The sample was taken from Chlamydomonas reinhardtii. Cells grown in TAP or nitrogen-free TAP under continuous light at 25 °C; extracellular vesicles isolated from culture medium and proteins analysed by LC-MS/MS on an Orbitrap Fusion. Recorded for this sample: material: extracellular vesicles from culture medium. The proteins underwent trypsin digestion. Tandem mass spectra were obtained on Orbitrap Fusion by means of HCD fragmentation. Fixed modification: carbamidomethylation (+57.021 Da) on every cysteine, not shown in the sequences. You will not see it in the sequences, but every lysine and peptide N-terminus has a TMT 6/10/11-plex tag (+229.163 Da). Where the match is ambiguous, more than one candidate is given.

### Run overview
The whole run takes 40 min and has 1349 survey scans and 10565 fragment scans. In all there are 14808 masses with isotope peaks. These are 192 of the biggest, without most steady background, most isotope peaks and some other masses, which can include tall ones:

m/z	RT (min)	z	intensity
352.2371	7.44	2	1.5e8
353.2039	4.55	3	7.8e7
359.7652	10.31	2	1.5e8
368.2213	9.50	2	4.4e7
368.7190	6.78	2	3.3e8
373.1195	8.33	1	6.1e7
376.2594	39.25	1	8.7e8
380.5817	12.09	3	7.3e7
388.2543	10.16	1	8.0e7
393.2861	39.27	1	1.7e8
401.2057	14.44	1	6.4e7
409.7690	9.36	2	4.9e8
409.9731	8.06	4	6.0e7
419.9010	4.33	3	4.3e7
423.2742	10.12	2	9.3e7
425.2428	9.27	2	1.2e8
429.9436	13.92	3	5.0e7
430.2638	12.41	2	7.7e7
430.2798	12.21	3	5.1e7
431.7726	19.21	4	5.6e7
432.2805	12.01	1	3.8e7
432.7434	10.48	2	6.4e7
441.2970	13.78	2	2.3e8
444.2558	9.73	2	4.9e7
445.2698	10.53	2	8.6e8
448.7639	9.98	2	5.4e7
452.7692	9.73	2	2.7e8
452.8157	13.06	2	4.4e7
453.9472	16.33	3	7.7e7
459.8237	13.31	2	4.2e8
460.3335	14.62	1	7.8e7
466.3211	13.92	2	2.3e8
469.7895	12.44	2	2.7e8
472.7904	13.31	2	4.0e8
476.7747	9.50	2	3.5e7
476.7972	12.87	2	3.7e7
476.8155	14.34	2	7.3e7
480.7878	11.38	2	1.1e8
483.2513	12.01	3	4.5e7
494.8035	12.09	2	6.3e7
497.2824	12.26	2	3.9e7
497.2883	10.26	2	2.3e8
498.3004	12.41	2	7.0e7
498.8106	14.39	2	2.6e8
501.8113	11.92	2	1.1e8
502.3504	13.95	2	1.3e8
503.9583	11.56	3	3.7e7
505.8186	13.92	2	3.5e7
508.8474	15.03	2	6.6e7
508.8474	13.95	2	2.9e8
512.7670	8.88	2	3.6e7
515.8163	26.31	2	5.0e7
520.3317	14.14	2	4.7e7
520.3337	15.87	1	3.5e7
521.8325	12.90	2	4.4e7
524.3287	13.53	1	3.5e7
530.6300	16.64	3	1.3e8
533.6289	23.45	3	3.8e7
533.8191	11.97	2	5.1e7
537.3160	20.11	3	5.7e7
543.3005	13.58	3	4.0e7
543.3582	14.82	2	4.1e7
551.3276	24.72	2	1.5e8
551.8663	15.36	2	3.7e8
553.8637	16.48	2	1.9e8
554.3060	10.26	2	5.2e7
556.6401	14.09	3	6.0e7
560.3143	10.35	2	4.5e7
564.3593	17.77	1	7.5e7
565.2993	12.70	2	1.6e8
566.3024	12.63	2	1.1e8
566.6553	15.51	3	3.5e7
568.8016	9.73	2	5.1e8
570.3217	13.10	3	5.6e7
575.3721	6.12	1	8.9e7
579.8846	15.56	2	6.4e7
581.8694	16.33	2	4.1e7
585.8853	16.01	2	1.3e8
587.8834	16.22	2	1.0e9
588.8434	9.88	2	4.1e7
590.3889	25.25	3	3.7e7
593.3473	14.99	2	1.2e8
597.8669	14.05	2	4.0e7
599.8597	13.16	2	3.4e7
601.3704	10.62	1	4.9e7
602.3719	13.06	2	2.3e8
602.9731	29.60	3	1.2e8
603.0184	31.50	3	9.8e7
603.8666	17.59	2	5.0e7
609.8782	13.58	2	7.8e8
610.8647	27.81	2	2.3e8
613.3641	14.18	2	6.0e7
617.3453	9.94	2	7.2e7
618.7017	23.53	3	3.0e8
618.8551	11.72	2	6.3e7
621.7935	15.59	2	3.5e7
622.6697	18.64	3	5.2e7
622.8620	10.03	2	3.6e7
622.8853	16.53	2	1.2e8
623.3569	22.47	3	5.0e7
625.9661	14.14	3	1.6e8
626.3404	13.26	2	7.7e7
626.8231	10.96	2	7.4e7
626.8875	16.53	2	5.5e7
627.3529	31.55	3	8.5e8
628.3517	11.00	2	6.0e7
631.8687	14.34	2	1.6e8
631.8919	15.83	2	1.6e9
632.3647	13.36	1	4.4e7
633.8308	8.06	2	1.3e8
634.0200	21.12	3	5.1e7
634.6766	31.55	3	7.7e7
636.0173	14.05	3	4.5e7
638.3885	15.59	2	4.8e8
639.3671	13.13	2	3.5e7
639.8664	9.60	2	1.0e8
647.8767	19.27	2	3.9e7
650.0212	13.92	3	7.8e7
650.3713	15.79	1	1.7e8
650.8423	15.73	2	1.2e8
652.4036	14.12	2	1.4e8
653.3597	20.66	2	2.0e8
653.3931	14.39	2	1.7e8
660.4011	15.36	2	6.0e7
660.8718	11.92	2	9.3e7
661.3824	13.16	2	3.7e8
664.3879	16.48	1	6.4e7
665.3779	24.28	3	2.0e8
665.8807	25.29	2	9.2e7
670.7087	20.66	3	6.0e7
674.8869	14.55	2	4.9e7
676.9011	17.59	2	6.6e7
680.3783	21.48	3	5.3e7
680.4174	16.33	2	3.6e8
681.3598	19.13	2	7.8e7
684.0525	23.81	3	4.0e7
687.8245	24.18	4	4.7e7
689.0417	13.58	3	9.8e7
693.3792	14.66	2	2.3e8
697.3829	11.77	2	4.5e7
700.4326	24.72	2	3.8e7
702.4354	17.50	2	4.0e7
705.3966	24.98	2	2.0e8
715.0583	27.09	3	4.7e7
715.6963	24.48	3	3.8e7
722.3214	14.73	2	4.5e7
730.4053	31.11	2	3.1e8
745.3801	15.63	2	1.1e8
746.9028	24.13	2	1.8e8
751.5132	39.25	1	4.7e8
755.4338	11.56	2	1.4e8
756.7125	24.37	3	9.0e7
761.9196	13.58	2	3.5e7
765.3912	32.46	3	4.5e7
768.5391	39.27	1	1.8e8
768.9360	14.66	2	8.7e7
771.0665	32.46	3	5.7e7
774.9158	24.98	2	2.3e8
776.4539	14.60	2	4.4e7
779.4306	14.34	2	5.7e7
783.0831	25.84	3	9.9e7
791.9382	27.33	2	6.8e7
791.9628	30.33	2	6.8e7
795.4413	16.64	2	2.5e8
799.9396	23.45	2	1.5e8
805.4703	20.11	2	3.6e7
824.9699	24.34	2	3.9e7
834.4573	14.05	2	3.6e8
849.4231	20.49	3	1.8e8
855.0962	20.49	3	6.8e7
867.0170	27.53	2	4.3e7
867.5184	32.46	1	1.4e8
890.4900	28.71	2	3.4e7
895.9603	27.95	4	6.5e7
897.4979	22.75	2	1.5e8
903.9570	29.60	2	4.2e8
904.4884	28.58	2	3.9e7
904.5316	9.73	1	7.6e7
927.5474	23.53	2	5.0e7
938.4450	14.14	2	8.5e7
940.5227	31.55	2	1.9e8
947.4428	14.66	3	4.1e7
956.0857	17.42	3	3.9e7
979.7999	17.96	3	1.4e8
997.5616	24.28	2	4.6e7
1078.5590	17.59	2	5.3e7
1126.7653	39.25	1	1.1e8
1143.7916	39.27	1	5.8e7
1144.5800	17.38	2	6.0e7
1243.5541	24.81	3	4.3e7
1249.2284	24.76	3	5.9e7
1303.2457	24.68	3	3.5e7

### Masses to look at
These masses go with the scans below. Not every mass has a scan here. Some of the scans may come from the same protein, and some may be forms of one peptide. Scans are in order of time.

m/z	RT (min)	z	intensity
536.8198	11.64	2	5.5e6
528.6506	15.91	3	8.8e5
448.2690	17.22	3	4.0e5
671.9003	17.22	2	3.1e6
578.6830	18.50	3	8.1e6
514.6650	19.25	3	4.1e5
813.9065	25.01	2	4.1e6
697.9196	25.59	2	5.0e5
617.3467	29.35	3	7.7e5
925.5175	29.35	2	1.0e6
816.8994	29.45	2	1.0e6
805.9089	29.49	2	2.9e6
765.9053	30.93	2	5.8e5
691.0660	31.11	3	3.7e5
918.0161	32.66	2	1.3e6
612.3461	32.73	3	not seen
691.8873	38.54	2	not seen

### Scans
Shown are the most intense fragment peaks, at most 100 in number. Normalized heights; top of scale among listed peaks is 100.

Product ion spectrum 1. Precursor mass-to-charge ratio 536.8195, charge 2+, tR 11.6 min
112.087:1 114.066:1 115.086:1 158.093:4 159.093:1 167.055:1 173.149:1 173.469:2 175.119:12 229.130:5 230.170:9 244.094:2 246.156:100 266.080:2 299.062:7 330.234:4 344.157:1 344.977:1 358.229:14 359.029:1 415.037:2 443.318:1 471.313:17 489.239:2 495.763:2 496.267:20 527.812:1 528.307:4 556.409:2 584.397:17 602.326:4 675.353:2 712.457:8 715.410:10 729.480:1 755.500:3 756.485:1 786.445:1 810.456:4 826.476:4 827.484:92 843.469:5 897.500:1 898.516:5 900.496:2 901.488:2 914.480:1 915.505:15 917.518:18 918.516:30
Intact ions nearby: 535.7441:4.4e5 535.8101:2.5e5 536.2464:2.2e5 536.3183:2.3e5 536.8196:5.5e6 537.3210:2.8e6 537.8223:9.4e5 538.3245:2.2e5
Call: QLIQDAR - 98%
Source protein: Alpha-2-macroglobulin domain-containing protein (CHLRE_16g677205v5, A0A2K3CVV5)
Peak identities: y1 +R at 175.119, y2 +A at 246.156, y4 +QD at 489.239, y5 +I at 602.326, y6 +L at 715.410, b1 +Q at 358.229, b2 +L at 471.313, b3 +I at 584.397, b4 +Q at 712.457, b5 +D at 827.484, b6 +A at 898.516, y1-NH3 at 158.093, y2-NH3 at 229.130, y3-NH3 at 344.157, b5-NH3 at 810.456, a1 at 330.234, a2 at 443.318, prec-H2O^2 at 527.812, prec-NH3^2 at 528.307, internal-QD at 244.094, imm. R-NH3 at 112.087, intact tag at 230.170

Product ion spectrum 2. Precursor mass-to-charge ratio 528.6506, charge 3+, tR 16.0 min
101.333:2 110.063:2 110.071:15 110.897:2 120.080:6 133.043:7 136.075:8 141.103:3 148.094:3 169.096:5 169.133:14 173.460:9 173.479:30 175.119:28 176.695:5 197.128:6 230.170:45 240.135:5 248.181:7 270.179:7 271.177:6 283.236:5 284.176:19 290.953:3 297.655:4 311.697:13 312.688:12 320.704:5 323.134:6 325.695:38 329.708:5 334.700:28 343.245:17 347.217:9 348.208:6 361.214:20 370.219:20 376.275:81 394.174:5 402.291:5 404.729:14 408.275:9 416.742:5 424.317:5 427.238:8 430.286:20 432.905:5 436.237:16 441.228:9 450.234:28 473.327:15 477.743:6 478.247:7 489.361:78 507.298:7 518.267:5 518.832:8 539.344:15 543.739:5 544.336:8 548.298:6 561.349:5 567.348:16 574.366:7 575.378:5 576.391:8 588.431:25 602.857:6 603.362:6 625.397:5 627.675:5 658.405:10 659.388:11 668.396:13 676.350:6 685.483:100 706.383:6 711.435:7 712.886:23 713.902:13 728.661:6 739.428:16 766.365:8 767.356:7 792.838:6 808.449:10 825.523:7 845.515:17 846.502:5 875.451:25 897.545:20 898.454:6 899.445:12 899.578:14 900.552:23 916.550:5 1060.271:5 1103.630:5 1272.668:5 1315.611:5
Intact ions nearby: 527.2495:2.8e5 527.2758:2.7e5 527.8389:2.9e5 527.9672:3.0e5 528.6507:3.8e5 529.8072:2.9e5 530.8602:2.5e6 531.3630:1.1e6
Call: SLHTACPVIK - 98%
Source protein: procollagen-proline 4-dioxygenase (CHLRE_10g443050v5, A0A2K3DAM4)
Peak identities: y1 +K at 376.275, y2 +I at 489.361, y3 +V at 588.431, y4 +P at 685.483, y4^2 at 343.245, y5 +C at 845.515, y6 +A at 916.550, b2 +SL at 430.286, b3 +H at 567.348, b3^2 at 284.176, b4 +T at 668.396, b4^2 at 334.700, b5 +A at 739.428, b5^2 at 370.219, b6^2 +C at 450.234, b8^2 +PV at 548.298, b4-H2O^2 at 325.695, b5-H2O^2 at 361.214, b6-H2O^2 at 441.228, a2 at 402.291, a3 at 539.344, a5 at 711.435, internal-PV-CO at 169.133, internal-PV at 197.128, imm. H at 110.071, imm. C(cam) at 133.043, intact tag at 230.170

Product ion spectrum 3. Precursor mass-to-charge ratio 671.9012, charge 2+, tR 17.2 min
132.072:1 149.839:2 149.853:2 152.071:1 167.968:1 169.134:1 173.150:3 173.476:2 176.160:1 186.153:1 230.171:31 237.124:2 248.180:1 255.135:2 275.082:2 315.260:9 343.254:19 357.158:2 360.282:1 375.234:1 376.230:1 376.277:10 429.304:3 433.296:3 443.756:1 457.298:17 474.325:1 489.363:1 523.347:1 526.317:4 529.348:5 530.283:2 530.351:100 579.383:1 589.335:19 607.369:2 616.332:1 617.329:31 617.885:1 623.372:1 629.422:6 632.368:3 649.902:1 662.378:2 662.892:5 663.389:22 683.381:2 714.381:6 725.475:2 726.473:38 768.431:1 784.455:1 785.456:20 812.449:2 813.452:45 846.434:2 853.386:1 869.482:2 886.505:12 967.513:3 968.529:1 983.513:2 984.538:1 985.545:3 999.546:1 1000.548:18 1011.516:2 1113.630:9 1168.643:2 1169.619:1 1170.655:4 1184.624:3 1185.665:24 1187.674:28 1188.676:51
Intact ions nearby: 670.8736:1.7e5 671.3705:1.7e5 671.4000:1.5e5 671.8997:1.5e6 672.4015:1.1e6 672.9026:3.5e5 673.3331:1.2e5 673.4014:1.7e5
Call: LNCPVPGK - 98%
Source protein: Alpha-2-macroglobulin domain-containing protein (CHLRE_16g677205v5, A0A2K3CVV5)
Peak identities: y1 +K at 376.277, y2 +G at 433.296, y3 +P at 530.351, y4 +V at 629.422, y5 +P at 726.473, y6 +C at 886.505, y6^2 at 443.756, y7 +N at 1000.548, b1 +L at 343.254, b2 +N at 457.298, b3 +C at 617.329, b4 +P at 714.381, b5 +V at 813.452, y6-NH3 at 869.482, y7-NH3 at 983.513, a1 at 315.260, a2 at 429.304, a3 at 589.335, a5 at 785.456, prec-H2O^2 at 662.892, prec-NH3^2 at 663.389, internal-NC at 275.082, internal-CPV at 357.158, intact tag at 230.171

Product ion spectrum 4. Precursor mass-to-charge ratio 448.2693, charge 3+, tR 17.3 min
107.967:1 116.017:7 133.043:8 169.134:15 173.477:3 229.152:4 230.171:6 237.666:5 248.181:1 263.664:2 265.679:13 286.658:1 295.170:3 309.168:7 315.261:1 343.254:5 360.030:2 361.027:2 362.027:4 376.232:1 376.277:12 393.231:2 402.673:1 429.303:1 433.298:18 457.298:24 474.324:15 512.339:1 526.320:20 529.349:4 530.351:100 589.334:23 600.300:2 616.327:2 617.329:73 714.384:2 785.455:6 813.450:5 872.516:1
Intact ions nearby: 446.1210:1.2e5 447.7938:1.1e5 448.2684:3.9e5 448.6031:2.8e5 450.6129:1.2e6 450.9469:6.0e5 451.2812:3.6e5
The same neutral mass as scan 3, in a different charge state and at about the same time. Shared peaks include scan 3's b1, b2, b3, b4, b5, y1, y2 and y3.
Call: LNCPVPGK - 98%
Source protein: Alpha-2-macroglobulin domain-containing protein (CHLRE_16g677205v5, A0A2K3CVV5)
Peak identities: y1 +K at 376.277, y2 +G at 433.298, y3 +P at 530.351, y3^2 at 265.679, b1 +L at 343.254, b2 +N at 457.298, b3 +C at 617.329, b4 +P at 714.384, b5 +V at 813.450, y3-H2O at 512.339, b3-NH3 at 600.300, a1 at 315.261, a2 at 429.303, a3 at 589.334, a5 at 785.455, imm. C(cam) at 133.043, intact tag at 230.171

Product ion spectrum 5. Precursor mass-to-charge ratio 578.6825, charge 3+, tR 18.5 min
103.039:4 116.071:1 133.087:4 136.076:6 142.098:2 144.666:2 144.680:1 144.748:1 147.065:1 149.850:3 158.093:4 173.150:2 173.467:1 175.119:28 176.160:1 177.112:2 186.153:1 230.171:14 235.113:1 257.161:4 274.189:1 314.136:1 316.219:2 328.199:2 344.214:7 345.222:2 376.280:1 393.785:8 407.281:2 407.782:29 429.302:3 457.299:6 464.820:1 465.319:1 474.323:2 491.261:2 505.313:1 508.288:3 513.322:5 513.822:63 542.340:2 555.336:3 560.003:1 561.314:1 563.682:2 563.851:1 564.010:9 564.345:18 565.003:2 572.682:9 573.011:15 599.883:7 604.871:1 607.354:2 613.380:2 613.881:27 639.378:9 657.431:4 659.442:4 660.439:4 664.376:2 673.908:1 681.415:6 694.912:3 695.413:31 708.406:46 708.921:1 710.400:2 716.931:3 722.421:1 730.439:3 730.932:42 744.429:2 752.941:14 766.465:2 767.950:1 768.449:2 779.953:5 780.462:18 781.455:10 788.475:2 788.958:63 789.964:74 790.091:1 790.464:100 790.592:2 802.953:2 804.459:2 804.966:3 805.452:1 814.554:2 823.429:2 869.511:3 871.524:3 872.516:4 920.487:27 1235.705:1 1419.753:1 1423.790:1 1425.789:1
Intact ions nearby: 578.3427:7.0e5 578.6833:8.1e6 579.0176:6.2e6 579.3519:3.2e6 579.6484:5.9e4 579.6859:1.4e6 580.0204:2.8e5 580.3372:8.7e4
Call: NLKPDTVYAVR - 99%
Source protein: Alpha-2-macroglobulin domain-containing protein (CHLRE_16g677205v5, A0A2K3CVV5)
Peak identities: y1 +R at 175.119, y2 +V at 274.189, y3 +A at 345.222, y4 +Y at 508.288, y5 +V at 607.354, y6 +T at 708.406, y7 +D at 823.429, y8 +P at 920.487, y9^2 +K at 639.378, b1 +N at 344.214, b2 +L at 457.299, b3 +K at 814.554, b3^2 at 407.782, b5^2 +PD at 513.822, b6^2 +T at 564.345, b7^2 +V at 613.881, b8^2 +Y at 695.413, b9^2 +A at 730.932, b10^2 +V at 780.462, y1-NH3 at 158.093, y2-NH3 at 257.161, y3-NH3 at 328.199, y4-NH3 at 491.261, b5-NH3^2 at 505.313, b6-H2O^2 at 555.336, b7-H2O^2 at 604.871, b9-NH3^2 at 722.421, a1 at 316.219, a2 at 429.302, prec-H2O^3 at 572.682, prec-NH3^3 at 573.011, internal-PDT at 314.136, imm. Y at 136.076, intact tag at 230.171

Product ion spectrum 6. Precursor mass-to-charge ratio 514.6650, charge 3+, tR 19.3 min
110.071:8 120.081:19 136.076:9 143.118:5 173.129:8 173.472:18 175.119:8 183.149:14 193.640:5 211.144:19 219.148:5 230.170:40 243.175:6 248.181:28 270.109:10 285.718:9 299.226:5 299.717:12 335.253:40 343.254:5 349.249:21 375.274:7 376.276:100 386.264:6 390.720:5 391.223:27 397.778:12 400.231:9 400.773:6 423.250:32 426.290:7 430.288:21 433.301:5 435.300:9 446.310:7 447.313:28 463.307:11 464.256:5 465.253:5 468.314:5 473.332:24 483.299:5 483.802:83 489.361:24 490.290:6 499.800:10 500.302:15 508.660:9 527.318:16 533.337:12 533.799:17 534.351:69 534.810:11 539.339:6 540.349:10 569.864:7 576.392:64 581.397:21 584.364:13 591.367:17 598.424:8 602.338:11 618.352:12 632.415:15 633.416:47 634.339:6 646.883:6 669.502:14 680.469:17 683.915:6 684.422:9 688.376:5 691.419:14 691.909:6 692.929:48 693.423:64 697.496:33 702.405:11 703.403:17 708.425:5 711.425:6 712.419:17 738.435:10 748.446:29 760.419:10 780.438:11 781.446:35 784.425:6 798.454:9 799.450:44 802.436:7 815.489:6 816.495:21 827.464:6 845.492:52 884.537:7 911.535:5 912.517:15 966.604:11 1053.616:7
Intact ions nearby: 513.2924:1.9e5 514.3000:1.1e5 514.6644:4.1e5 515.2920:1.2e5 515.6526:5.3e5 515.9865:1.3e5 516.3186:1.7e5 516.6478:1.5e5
Call: RVIVPGDSLK - 99%
Source protein: Alpha-2-macroglobulin domain-containing protein (CHLRE_16g677205v5, A0A2K3CVV5)
Peak identities: y1 +K at 376.276, y2 +L at 489.361, y3 +S at 576.392, y4 +D at 691.419, y5 +G at 748.446, y6 +P at 845.492, y6^2 at 423.250, b1^2 +R at 193.640, b2^2 +V at 243.175, b3 +I at 598.424, b3^2 at 299.717, b4 +V at 697.496, b4^2 at 349.249, b5^2 +P at 397.778, b6^2 +G at 426.290, b7 +D at 966.604, b7^2 at 483.802, b8 +S at 1053.616, b8^2 at 527.318, y9-H2O^2 at 569.864, b2-NH3 at 468.314, b3-NH3 at 581.397, b4-NH3 at 680.469, a4 at 669.502, prec-H2O^3 at 508.660, internal-PGD at 270.109, intact tag at 230.170

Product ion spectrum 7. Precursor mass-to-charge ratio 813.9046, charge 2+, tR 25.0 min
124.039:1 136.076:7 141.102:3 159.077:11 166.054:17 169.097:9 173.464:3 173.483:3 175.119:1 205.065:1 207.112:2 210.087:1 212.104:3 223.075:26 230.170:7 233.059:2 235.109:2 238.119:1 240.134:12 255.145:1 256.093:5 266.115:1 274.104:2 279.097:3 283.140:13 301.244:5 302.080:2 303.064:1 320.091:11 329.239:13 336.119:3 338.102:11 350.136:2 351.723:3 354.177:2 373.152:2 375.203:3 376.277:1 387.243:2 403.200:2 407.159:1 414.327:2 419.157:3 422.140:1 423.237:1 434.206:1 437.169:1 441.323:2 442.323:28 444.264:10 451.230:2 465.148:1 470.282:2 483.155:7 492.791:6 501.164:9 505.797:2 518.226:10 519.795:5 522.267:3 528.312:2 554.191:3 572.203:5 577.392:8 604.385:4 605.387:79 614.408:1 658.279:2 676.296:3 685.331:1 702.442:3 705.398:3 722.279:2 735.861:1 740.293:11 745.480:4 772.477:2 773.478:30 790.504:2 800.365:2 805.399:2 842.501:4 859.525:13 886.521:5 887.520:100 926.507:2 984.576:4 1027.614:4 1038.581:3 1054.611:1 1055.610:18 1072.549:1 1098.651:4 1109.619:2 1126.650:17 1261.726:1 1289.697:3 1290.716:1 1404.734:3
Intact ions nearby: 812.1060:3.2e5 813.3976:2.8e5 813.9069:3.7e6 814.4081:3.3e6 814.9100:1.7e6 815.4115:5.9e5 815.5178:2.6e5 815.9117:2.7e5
Call: VLYPANPAAYDGM[+15.9949] - 99%
Source protein: Pherophorin domain-containing protein (CHLRE_08g364950v5, A0A2K3DGV5)
Peak identities: y1 +M[+15.9949] at 166.054, y2 +G at 223.075, y3 +D at 338.102, y4 +Y at 501.164, y5 +A at 572.203, y7 +PA at 740.293, b1 +V at 329.239, b2 +L at 442.323, b3 +Y at 605.387, b4 +P at 702.442, b5 +A at 773.478, b6 +N at 887.520, b7 +P at 984.576, b8 +A at 1055.610, b9 +A at 1126.650, b11 +YD at 1404.734, y2-CH4SO at 159.077, y2-H2O at 205.065, y3-CH4SO at 274.104, y3-H2O at 320.091, y4-CH4SO at 437.169, y4-H2O at 483.155, y5-H2O at 554.191, y7-CH4SO at 676.296, y7-H2O at 722.279, b8-NH3 at 1038.581, b9-NH3 at 1109.619, a1 at 301.244, a2 at 414.327, a3 at 577.392, a5 at 745.480, a6 at 859.525, a8 at 1027.614, a9 at 1098.651, prec-NH3^2 at 805.399, internal-PA-CO at 141.102, internal-PA at 169.097, internal-AY-CO at 207.112, internal-NP at 212.104, internal-AY at 235.109, internal-PAA at 240.134, internal-YD at 279.097, internal-PAN at 283.140, internal-YDG at 336.119, internal-AYD at 350.136, internal-ANPA at 354.177, internal-PAAY at 403.200, internal-AYDG at 407.159, internal-PANPA at 451.230, internal-PAAYD at 518.226, internal-PANPAA at 522.267, imm. Y at 136.076, intact tag at 230.170

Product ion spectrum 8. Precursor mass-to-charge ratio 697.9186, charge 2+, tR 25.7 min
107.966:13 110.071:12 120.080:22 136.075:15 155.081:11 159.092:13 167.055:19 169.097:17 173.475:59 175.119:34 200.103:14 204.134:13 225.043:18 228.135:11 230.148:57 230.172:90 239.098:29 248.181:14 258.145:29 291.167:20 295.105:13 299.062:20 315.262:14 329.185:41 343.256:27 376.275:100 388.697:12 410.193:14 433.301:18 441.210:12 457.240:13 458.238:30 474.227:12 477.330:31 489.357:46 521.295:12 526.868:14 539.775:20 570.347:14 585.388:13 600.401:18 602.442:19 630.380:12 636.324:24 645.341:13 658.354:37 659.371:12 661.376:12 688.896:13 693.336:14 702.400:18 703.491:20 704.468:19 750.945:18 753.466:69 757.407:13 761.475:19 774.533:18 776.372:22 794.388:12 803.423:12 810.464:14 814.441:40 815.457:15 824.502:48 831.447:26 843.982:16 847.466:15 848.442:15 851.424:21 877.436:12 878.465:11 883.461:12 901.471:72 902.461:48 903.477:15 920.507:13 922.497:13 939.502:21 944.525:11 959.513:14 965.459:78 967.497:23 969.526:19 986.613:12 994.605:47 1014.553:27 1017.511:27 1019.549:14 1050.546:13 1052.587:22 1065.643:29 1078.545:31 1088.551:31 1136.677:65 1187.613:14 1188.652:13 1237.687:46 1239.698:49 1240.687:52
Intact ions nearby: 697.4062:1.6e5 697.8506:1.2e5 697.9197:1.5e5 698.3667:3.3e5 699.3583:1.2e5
Call: IIEGFETK - 90%
Source protein: Dynein-1-beta heavy chain, flagellar inner arm I1 complex (DHC10, Q9MBF8)
Peak identities: y1 +K at 376.275, y2 +T at 477.330, y5 +GFE at 810.464, y6 +E at 939.502, y7 +I at 1052.587, b1 +I at 343.256, b3 +IE at 585.388, b7 at 1019.549, a1 at 315.262, imm. F at 120.080, intact tag at 230.172

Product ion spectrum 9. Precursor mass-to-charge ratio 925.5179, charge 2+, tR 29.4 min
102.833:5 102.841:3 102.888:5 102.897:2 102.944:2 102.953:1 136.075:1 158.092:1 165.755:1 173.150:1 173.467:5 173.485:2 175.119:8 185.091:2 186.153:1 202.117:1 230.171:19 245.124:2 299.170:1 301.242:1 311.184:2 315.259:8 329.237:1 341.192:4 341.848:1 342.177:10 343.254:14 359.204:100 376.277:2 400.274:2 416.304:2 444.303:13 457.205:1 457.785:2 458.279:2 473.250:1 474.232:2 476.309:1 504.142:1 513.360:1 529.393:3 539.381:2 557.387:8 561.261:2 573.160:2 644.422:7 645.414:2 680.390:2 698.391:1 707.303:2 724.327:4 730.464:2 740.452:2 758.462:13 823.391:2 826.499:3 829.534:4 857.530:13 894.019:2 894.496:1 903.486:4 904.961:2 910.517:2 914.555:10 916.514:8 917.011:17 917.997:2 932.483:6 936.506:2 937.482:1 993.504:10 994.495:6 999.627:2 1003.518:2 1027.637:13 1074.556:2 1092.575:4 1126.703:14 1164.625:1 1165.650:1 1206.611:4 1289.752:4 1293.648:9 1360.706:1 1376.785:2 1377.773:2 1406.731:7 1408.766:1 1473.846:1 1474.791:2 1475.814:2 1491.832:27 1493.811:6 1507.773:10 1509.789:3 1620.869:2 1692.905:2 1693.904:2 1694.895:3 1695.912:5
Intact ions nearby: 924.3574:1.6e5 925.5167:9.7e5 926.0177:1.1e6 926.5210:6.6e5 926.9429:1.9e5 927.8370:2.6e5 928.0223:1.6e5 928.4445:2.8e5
Call: LTLSNVGLVYSDPSR - 99%
Source protein: Alpha-2-macroglobulin domain-containing protein (CHLRE_16g677205v5, A0A2K3CVV5)
Peak identities: y1 +R at 175.119, y3 +PS at 359.204, y4 +D at 474.232, y5 +S at 561.261, y6 +Y at 724.327, y7 +V at 823.391, y9 +GL at 993.504, y10 +V at 1092.575, y11 +N at 1206.611, y12 +S at 1293.648, y13 +L at 1406.731, y14 +T at 1507.773, b1 +L at 343.254, b2 +T at 444.303, b3 +L at 557.387, b4 +S at 644.422, b5 +N at 758.462, b6 +V at 857.530, b7 +G at 914.555, b8 +L at 1027.637, b9 +V at 1126.703, b12 +YSD at 1491.832, y1-NH3 at 158.092, y2-NH3 at 245.124, y3-H2O at 341.192, y3-NH3 at 342.177, y4-NH3 at 457.205, y6-NH3 at 707.303, y10-H2O at 1074.556, b3-H2O at 539.381, b5-H2O at 740.452, b12-NH3 at 1474.791, a1 at 315.259, a2 at 416.304, a3 at 529.393, a5 at 730.464, a6 at 829.534, prec-H2O^2 at 916.514, prec-NH3^2 at 917.011, internal-PS at 185.091, imm. Y at 136.075, intact tag at 230.171

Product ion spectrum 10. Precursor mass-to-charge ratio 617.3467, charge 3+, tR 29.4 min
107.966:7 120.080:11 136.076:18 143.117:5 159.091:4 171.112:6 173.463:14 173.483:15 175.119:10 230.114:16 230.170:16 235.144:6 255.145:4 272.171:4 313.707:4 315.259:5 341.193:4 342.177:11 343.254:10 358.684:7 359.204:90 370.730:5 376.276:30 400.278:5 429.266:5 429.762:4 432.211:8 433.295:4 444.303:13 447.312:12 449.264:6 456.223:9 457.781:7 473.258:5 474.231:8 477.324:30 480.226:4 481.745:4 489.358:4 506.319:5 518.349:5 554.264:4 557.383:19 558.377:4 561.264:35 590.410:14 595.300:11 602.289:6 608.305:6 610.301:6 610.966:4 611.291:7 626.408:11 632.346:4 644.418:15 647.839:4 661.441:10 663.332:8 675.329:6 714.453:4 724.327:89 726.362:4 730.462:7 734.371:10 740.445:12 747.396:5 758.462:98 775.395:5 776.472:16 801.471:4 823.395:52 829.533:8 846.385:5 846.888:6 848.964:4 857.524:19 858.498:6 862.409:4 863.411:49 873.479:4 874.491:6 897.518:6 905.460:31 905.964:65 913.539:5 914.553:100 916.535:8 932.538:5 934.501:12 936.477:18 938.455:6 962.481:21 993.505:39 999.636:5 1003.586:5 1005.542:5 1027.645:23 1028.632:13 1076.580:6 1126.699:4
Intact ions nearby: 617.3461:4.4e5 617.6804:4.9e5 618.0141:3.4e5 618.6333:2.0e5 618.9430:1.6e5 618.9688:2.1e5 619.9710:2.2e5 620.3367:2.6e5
Same neutral mass as scan 9, at another charge and at about the same time. Recurring here: scan 9's b9, y1, y3, y4, y5, y6, y7 and y9.
Call: LTLSNVGLVYSDPSR - 99%
Source protein: Alpha-2-macroglobulin domain-containing protein (CHLRE_16g677205v5, A0A2K3CVV5)
Peak identities: y1 +R at 175.119, y3 +PS at 359.204, y4 +D at 474.231, y5 +S at 561.264, y6 +Y at 724.327, y7 +V at 823.395, y8 +L at 936.477, y9 +G at 993.505, b1 +L at 343.254, b2 +T at 444.303, b3 +L at 557.383, b4 +S at 644.418, b5 +N at 758.462, b6 +V at 857.524, b7 +G at 914.553, b8 +L at 1027.645, b9 +V at 1126.699, y3-H2O at 341.193, y3-NH3 at 342.177, y4-H2O at 456.223, y11-NH3^2 at 595.300, b4-H2O at 626.408, b5-H2O at 740.445, b7-NH3 at 897.518, a1 at 315.259, a5 at 730.462, a6 at 829.533, a8 at 999.636, internal-GL-CO at 143.117, internal-GL at 171.112, imm. Y at 136.076, intact tag at 230.170

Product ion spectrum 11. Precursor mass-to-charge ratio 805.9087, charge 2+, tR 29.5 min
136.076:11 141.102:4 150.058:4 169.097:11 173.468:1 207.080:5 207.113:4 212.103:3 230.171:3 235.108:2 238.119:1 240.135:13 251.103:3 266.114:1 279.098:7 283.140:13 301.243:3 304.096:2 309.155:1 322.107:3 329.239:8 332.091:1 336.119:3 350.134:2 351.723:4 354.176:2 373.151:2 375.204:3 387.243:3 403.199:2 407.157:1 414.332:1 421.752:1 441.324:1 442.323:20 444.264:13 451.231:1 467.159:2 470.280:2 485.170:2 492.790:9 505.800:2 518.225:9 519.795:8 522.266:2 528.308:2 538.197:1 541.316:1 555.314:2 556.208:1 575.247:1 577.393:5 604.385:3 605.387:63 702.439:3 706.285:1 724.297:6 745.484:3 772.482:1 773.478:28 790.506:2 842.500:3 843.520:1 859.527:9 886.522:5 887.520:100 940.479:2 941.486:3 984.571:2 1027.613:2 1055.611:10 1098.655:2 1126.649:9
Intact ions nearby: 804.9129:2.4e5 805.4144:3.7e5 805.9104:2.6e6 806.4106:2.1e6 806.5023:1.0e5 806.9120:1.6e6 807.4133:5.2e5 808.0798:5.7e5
Compared with scan 7, this peptide measures about 15.99 Da lighter. Recurring here: scan 7's b2, b3, b4, b5, b6, b7, b8 and b9. Shifted by that mass: that scan's y1 to 150.058, y2 to 207.080, y3 to 322.107, y4 to 485.170, y5 to 556.208.
Call: VLYPANPAAYDGM - 99%
Source protein: Pherophorin domain-containing protein (CHLRE_08g364950v5, A0A2K3DGV5)
Peak identities: y1 +M at 150.058, y2 +G at 207.080, y3 +D at 322.107, y4 +Y at 485.170, y5 +A at 556.208, y7 +PA at 724.297, b1 +V at 329.239, b2 +L at 442.323, b3 +Y at 605.387, b4 +P at 702.439, b5 +A at 773.478, b6 +N at 887.520, b7 +P at 984.571, b8 +A at 1055.611, b9 +A at 1126.649, y3-H2O at 304.096, y4-H2O at 467.159, y5-H2O at 538.197, y7-H2O at 706.285, a1 at 301.243, a2 at 414.332, a3 at 577.393, a5 at 745.484, a6 at 859.527, a8 at 1027.613, a9 at 1098.655, internal-PA-CO at 141.102, internal-PA at 169.097, internal-AY-CO at 207.113, internal-NP at 212.103, internal-AY at 235.108, internal-PAA at 240.135, internal-YD-CO at 251.103, internal-YD at 279.098, internal-PAN at 283.140, internal-YDG at 336.119, internal-AYD at 350.134, internal-ANPA at 354.176, internal-PAAY at 403.199, internal-AYDG at 407.157, internal-PANPA at 451.231, internal-PAAYD at 518.225, internal-PANPAA at 522.266, internal-PAAYDG at 575.247, imm. Y at 136.076, intact tag at 230.171

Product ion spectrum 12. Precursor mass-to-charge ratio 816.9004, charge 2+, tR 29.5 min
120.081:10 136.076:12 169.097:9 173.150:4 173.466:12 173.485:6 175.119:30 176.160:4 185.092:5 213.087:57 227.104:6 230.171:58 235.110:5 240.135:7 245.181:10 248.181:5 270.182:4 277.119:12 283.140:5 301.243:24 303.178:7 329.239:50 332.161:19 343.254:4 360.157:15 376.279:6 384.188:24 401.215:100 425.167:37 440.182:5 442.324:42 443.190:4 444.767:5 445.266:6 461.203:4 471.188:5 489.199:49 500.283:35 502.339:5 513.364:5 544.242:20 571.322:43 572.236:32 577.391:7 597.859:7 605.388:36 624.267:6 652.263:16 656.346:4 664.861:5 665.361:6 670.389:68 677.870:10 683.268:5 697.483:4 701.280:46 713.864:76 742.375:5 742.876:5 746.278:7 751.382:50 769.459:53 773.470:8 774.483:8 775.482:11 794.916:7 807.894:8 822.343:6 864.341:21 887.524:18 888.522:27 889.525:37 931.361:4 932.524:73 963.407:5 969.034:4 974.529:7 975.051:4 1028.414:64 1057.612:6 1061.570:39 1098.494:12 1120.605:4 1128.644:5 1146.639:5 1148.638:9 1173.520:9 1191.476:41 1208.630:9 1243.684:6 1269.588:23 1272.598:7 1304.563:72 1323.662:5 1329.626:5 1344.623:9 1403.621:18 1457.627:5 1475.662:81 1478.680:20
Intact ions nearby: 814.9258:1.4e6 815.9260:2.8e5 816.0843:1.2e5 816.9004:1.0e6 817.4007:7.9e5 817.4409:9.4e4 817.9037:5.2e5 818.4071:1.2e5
Against scan 11, the neutral mass is about 21.98 Da heavier. The peaks in common include scan 11's b1, b2, b3, b5 and b6. Shifted by that mass: that scan's y7 to 746.278.
Call: VLYPANPAAYDGM with a sodium ion in place of a proton (+21.982 Da); the site is not settled - 90%
Source protein: Pherophorin domain-containing protein (CHLRE_08g364950v5, A0A2K3DGV5)
Peak identities: y7 at 746.278, y9 +AN at 931.361, y10 +P at 1028.414, y11 +Y at 1191.476, y12 +L at 1304.563, b1 +V at 329.239, b2 +L at 442.324, b3 +Y at 605.388, b5 +PA at 773.470, b6 +N at 887.524, a1 at 301.243, a3 at 577.391, prec-H2O^2 at 807.894, internal-PAA at 240.135, internal-PAN at 283.140, internal-YPA at 332.161, imm. Y at 136.076, intact tag at 230.171

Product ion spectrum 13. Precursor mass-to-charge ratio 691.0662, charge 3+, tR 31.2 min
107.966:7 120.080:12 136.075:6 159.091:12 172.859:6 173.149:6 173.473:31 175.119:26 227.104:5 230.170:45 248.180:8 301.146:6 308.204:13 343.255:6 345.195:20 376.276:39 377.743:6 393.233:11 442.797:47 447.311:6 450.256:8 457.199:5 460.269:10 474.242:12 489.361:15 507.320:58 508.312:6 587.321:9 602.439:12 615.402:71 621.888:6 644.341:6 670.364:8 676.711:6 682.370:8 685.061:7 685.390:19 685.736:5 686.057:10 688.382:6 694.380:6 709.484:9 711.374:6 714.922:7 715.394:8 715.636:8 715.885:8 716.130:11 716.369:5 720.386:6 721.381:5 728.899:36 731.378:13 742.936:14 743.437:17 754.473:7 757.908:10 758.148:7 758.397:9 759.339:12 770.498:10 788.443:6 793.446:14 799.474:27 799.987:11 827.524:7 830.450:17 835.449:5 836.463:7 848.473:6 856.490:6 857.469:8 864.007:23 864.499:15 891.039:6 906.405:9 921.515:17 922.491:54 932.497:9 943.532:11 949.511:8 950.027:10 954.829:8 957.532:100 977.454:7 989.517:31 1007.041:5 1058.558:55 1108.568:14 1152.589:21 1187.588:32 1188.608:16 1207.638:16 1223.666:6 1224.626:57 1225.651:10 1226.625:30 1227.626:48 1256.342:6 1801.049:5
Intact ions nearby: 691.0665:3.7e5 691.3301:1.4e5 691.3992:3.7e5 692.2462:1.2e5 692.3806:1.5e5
Call: DELGSVLDELRPAAK - 99%
Source protein: Dynein-1-beta heavy chain, flagellar inner arm I1 complex (DHC10, Q9MBF8)
Peak identities: y1 +K at 376.276, y2 +A at 447.311, y4 +PA at 615.402, y4^2 at 308.204, y6^2 +LR at 442.797, y7^2 +E at 507.320, y12^2 at 742.936, y13^2 +L at 799.474, y14^2 +E at 864.007, b1 +D at 345.195, b2 +E at 474.242, b3 +L at 587.321, b4 +G at 644.341, b5 +S at 731.378, b6 +V at 830.450, b7 +L at 943.532, b8 +D at 1058.558, b9 +E at 1187.588, b11^2 +LR at 728.899, b14^2 +PAA at 848.473, y5-NH3 at 754.473, y5-NH3^2 at 377.743, b11-NH3^2 at 720.386, prec-H2O^3 at 685.061, prec-NH3^3 at 685.390, intact tag at 230.170, y12^2 M+1 at 743.437

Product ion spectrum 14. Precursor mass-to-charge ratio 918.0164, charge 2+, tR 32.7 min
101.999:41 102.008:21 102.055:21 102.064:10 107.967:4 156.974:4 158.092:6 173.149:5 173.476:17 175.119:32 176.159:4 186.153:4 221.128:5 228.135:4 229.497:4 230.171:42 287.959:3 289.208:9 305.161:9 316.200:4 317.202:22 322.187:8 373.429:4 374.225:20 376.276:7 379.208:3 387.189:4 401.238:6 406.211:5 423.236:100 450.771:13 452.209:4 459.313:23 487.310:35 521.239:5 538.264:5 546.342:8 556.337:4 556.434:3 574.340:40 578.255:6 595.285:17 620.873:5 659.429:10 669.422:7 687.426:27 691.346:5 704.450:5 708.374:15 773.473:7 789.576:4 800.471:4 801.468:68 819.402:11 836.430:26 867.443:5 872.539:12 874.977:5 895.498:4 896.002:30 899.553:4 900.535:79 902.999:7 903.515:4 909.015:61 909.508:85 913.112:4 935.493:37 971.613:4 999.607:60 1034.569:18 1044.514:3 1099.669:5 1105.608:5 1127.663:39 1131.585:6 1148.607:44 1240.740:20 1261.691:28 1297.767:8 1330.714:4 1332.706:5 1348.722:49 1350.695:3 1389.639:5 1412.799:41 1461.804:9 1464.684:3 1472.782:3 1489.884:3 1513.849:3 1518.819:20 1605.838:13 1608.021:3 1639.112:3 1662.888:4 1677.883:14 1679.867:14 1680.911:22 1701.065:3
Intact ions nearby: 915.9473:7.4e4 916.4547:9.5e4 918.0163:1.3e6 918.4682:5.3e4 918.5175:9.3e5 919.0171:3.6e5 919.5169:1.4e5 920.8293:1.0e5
Call: SGLSLNVVQLGDTFR - 99%
Source protein: Alpha-2-macroglobulin domain-containing protein (CHLRE_16g677205v5, A0A2K3CVV5)
Peak identities: y1 +R at 175.119, y2 +F at 322.187, y3 +T at 423.236, y4 +D at 538.264, y5 +G at 595.285, y6 +L at 708.374, y7 +Q at 836.430, y8 +V at 935.493, y9 +V at 1034.569, y10 +N at 1148.607, y11 +L at 1261.691, y12 +S at 1348.722, y13 +L at 1461.804, y14 +G at 1518.819, b1 +S at 317.202, b2 +G at 374.225, b3 +L at 487.310, b4 +S at 574.340, b5 +L at 687.426, b6 +N at 801.468, b7 +V at 900.535, b8 +V at 999.607, b9 +Q at 1127.663, b10 +L at 1240.740, b11 +G at 1297.767, b12 +D at 1412.799, b13 +T at 1513.849, y1-NH3 at 158.092, y2-NH3 at 305.161, y3-NH3 at 406.211, y4-NH3 at 521.239, y5-NH3 at 578.255, y6-NH3 at 691.346, y7-NH3 at 819.402, y10-NH3 at 1131.585, y12-H2O at 1330.714, a1 at 289.208, a3 at 459.313, a4 at 546.342, a5 at 659.429, a6 at 773.473, a7 at 872.539, a8 at 971.613, a9 at 1099.669, prec-H2O^2 at 909.015, prec-NH3^2 at 909.508, internal-LN at 228.135, internal-LGDT at 387.189, intact tag at 230.171

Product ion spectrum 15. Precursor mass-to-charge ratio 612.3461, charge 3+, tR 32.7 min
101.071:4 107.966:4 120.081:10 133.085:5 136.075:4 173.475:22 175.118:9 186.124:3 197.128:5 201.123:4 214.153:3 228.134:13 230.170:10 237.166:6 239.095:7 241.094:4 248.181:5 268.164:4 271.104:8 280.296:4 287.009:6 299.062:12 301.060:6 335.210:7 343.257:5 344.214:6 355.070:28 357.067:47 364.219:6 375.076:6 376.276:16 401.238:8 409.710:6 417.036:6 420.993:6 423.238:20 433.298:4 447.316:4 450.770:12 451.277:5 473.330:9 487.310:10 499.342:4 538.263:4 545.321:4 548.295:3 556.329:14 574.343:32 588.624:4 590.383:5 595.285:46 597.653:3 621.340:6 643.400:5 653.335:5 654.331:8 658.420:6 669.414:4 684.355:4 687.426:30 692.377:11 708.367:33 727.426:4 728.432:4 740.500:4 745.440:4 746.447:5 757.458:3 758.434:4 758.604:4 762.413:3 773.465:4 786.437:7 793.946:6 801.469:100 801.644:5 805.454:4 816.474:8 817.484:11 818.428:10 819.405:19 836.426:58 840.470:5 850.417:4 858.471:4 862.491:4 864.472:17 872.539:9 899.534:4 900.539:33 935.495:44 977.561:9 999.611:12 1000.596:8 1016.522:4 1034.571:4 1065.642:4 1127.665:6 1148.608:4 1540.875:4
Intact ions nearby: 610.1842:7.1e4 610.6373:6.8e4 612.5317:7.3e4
Same neutral mass as scan 14, in a different charge state and at about the same time. The peaks in common include that scan's y3, y4, y5, y6, y7, y8, y9 and y10.
Call: SGLSLNVVQLGDTFR - 99%
Source protein: Alpha-2-macroglobulin domain-containing protein (CHLRE_16g677205v5, A0A2K3CVV5)
Peak identities: y1 +R at 175.118, y3 +TF at 423.238, y4 +D at 538.263, y5 +G at 595.285, y6 +L at 708.367, y7 +Q at 836.426, y8 +V at 935.495, y9 +V at 1034.571, y10 +N at 1148.608, b3 +SGL at 487.310, b4 +S at 574.343, b5 +L at 687.426, b6 +N at 801.469, b7 +V at 900.539, b8 +V at 999.611, b9 +Q at 1127.665, y7-NH3 at 819.405, y7-H2O^2 at 409.710, b4-H2O at 556.329, b5-H2O at 669.414, a7 at 872.539, internal-LS at 201.123, internal-LN at 228.134, imm. Q at 101.071, imm. F at 120.081, intact tag at 230.170

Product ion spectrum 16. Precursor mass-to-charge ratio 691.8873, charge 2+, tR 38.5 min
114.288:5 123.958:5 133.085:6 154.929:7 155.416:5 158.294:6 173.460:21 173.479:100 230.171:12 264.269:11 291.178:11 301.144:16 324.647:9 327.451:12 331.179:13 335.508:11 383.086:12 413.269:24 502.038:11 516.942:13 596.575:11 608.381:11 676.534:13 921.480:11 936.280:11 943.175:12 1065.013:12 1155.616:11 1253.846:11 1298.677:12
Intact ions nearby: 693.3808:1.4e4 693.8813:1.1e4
Call: unidentified

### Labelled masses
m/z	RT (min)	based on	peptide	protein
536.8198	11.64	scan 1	QLIQDAR	Alpha-2-macroglobulin domain-containing protein (A0A2K3CVV5)
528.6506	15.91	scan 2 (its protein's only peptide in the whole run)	SLHTACPVIK	procollagen-proline 4-dioxygenase (A0A2K3DAM4) (rests on one peptide)
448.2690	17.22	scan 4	LNCPVPGK	Alpha-2-macroglobulin domain-containing protein (A0A2K3CVV5)
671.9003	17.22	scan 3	LNCPVPGK	Alpha-2-macroglobulin domain-containing protein (A0A2K3CVV5)
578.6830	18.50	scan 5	NLKPDTVYAVR	Alpha-2-macroglobulin domain-containing protein (A0A2K3CVV5)
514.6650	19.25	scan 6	RVIVPGDSLK	Alpha-2-macroglobulin domain-containing protein (A0A2K3CVV5)
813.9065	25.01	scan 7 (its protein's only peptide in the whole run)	VLYPANPAAYDGM[+15.9949]	Pherophorin domain-containing protein (A0A2K3DGV5) (rests on one peptide)
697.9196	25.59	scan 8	IIEGFETK	DHC10
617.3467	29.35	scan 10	LTLSNVGLVYSDPSR	Alpha-2-macroglobulin domain-containing protein (A0A2K3CVV5)
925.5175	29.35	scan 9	LTLSNVGLVYSDPSR	Alpha-2-macroglobulin domain-containing protein (A0A2K3CVV5)
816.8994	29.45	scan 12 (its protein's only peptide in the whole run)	VLYPANPAAYDGM + a sodium ion in place of a proton (+21.982 Da) (site open)	Pherophorin domain-containing protein (A0A2K3DGV5) (rests on one peptide)
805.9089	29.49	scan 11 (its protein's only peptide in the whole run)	VLYPANPAAYDGM	Pherophorin domain-containing protein (A0A2K3DGV5) (rests on one peptide)
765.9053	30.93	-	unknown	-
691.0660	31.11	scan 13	DELGSVLDELRPAAK	DHC10
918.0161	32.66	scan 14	SGLSLNVVQLGDTFR	Alpha-2-macroglobulin domain-containing protein (A0A2K3CVV5)
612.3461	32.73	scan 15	SGLSLNVVQLGDTFR	Alpha-2-macroglobulin domain-containing protein (A0A2K3CVV5)
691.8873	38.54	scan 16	unknown	-

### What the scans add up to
- Scans 1, 3, 4, 5, 6, 9, 10, 14 and 15: 6 peptides of Alpha-2-macroglobulin domain-containing protein (CHLRE_16g677205v5, A0A2K3CVV5). These scans cover residues 99-106, 278-288, 568-582, 685-694, 1777-1791 and 1852-1858 of its 2326 residues.
- Scans 8 and 13: 2 peptides of Dynein-1-beta heavy chain, flagellar inner arm I1 complex (DHC10, Q9MBF8). These scans cover residues 2935-2949 and 3995-4002 of its 4513 residues.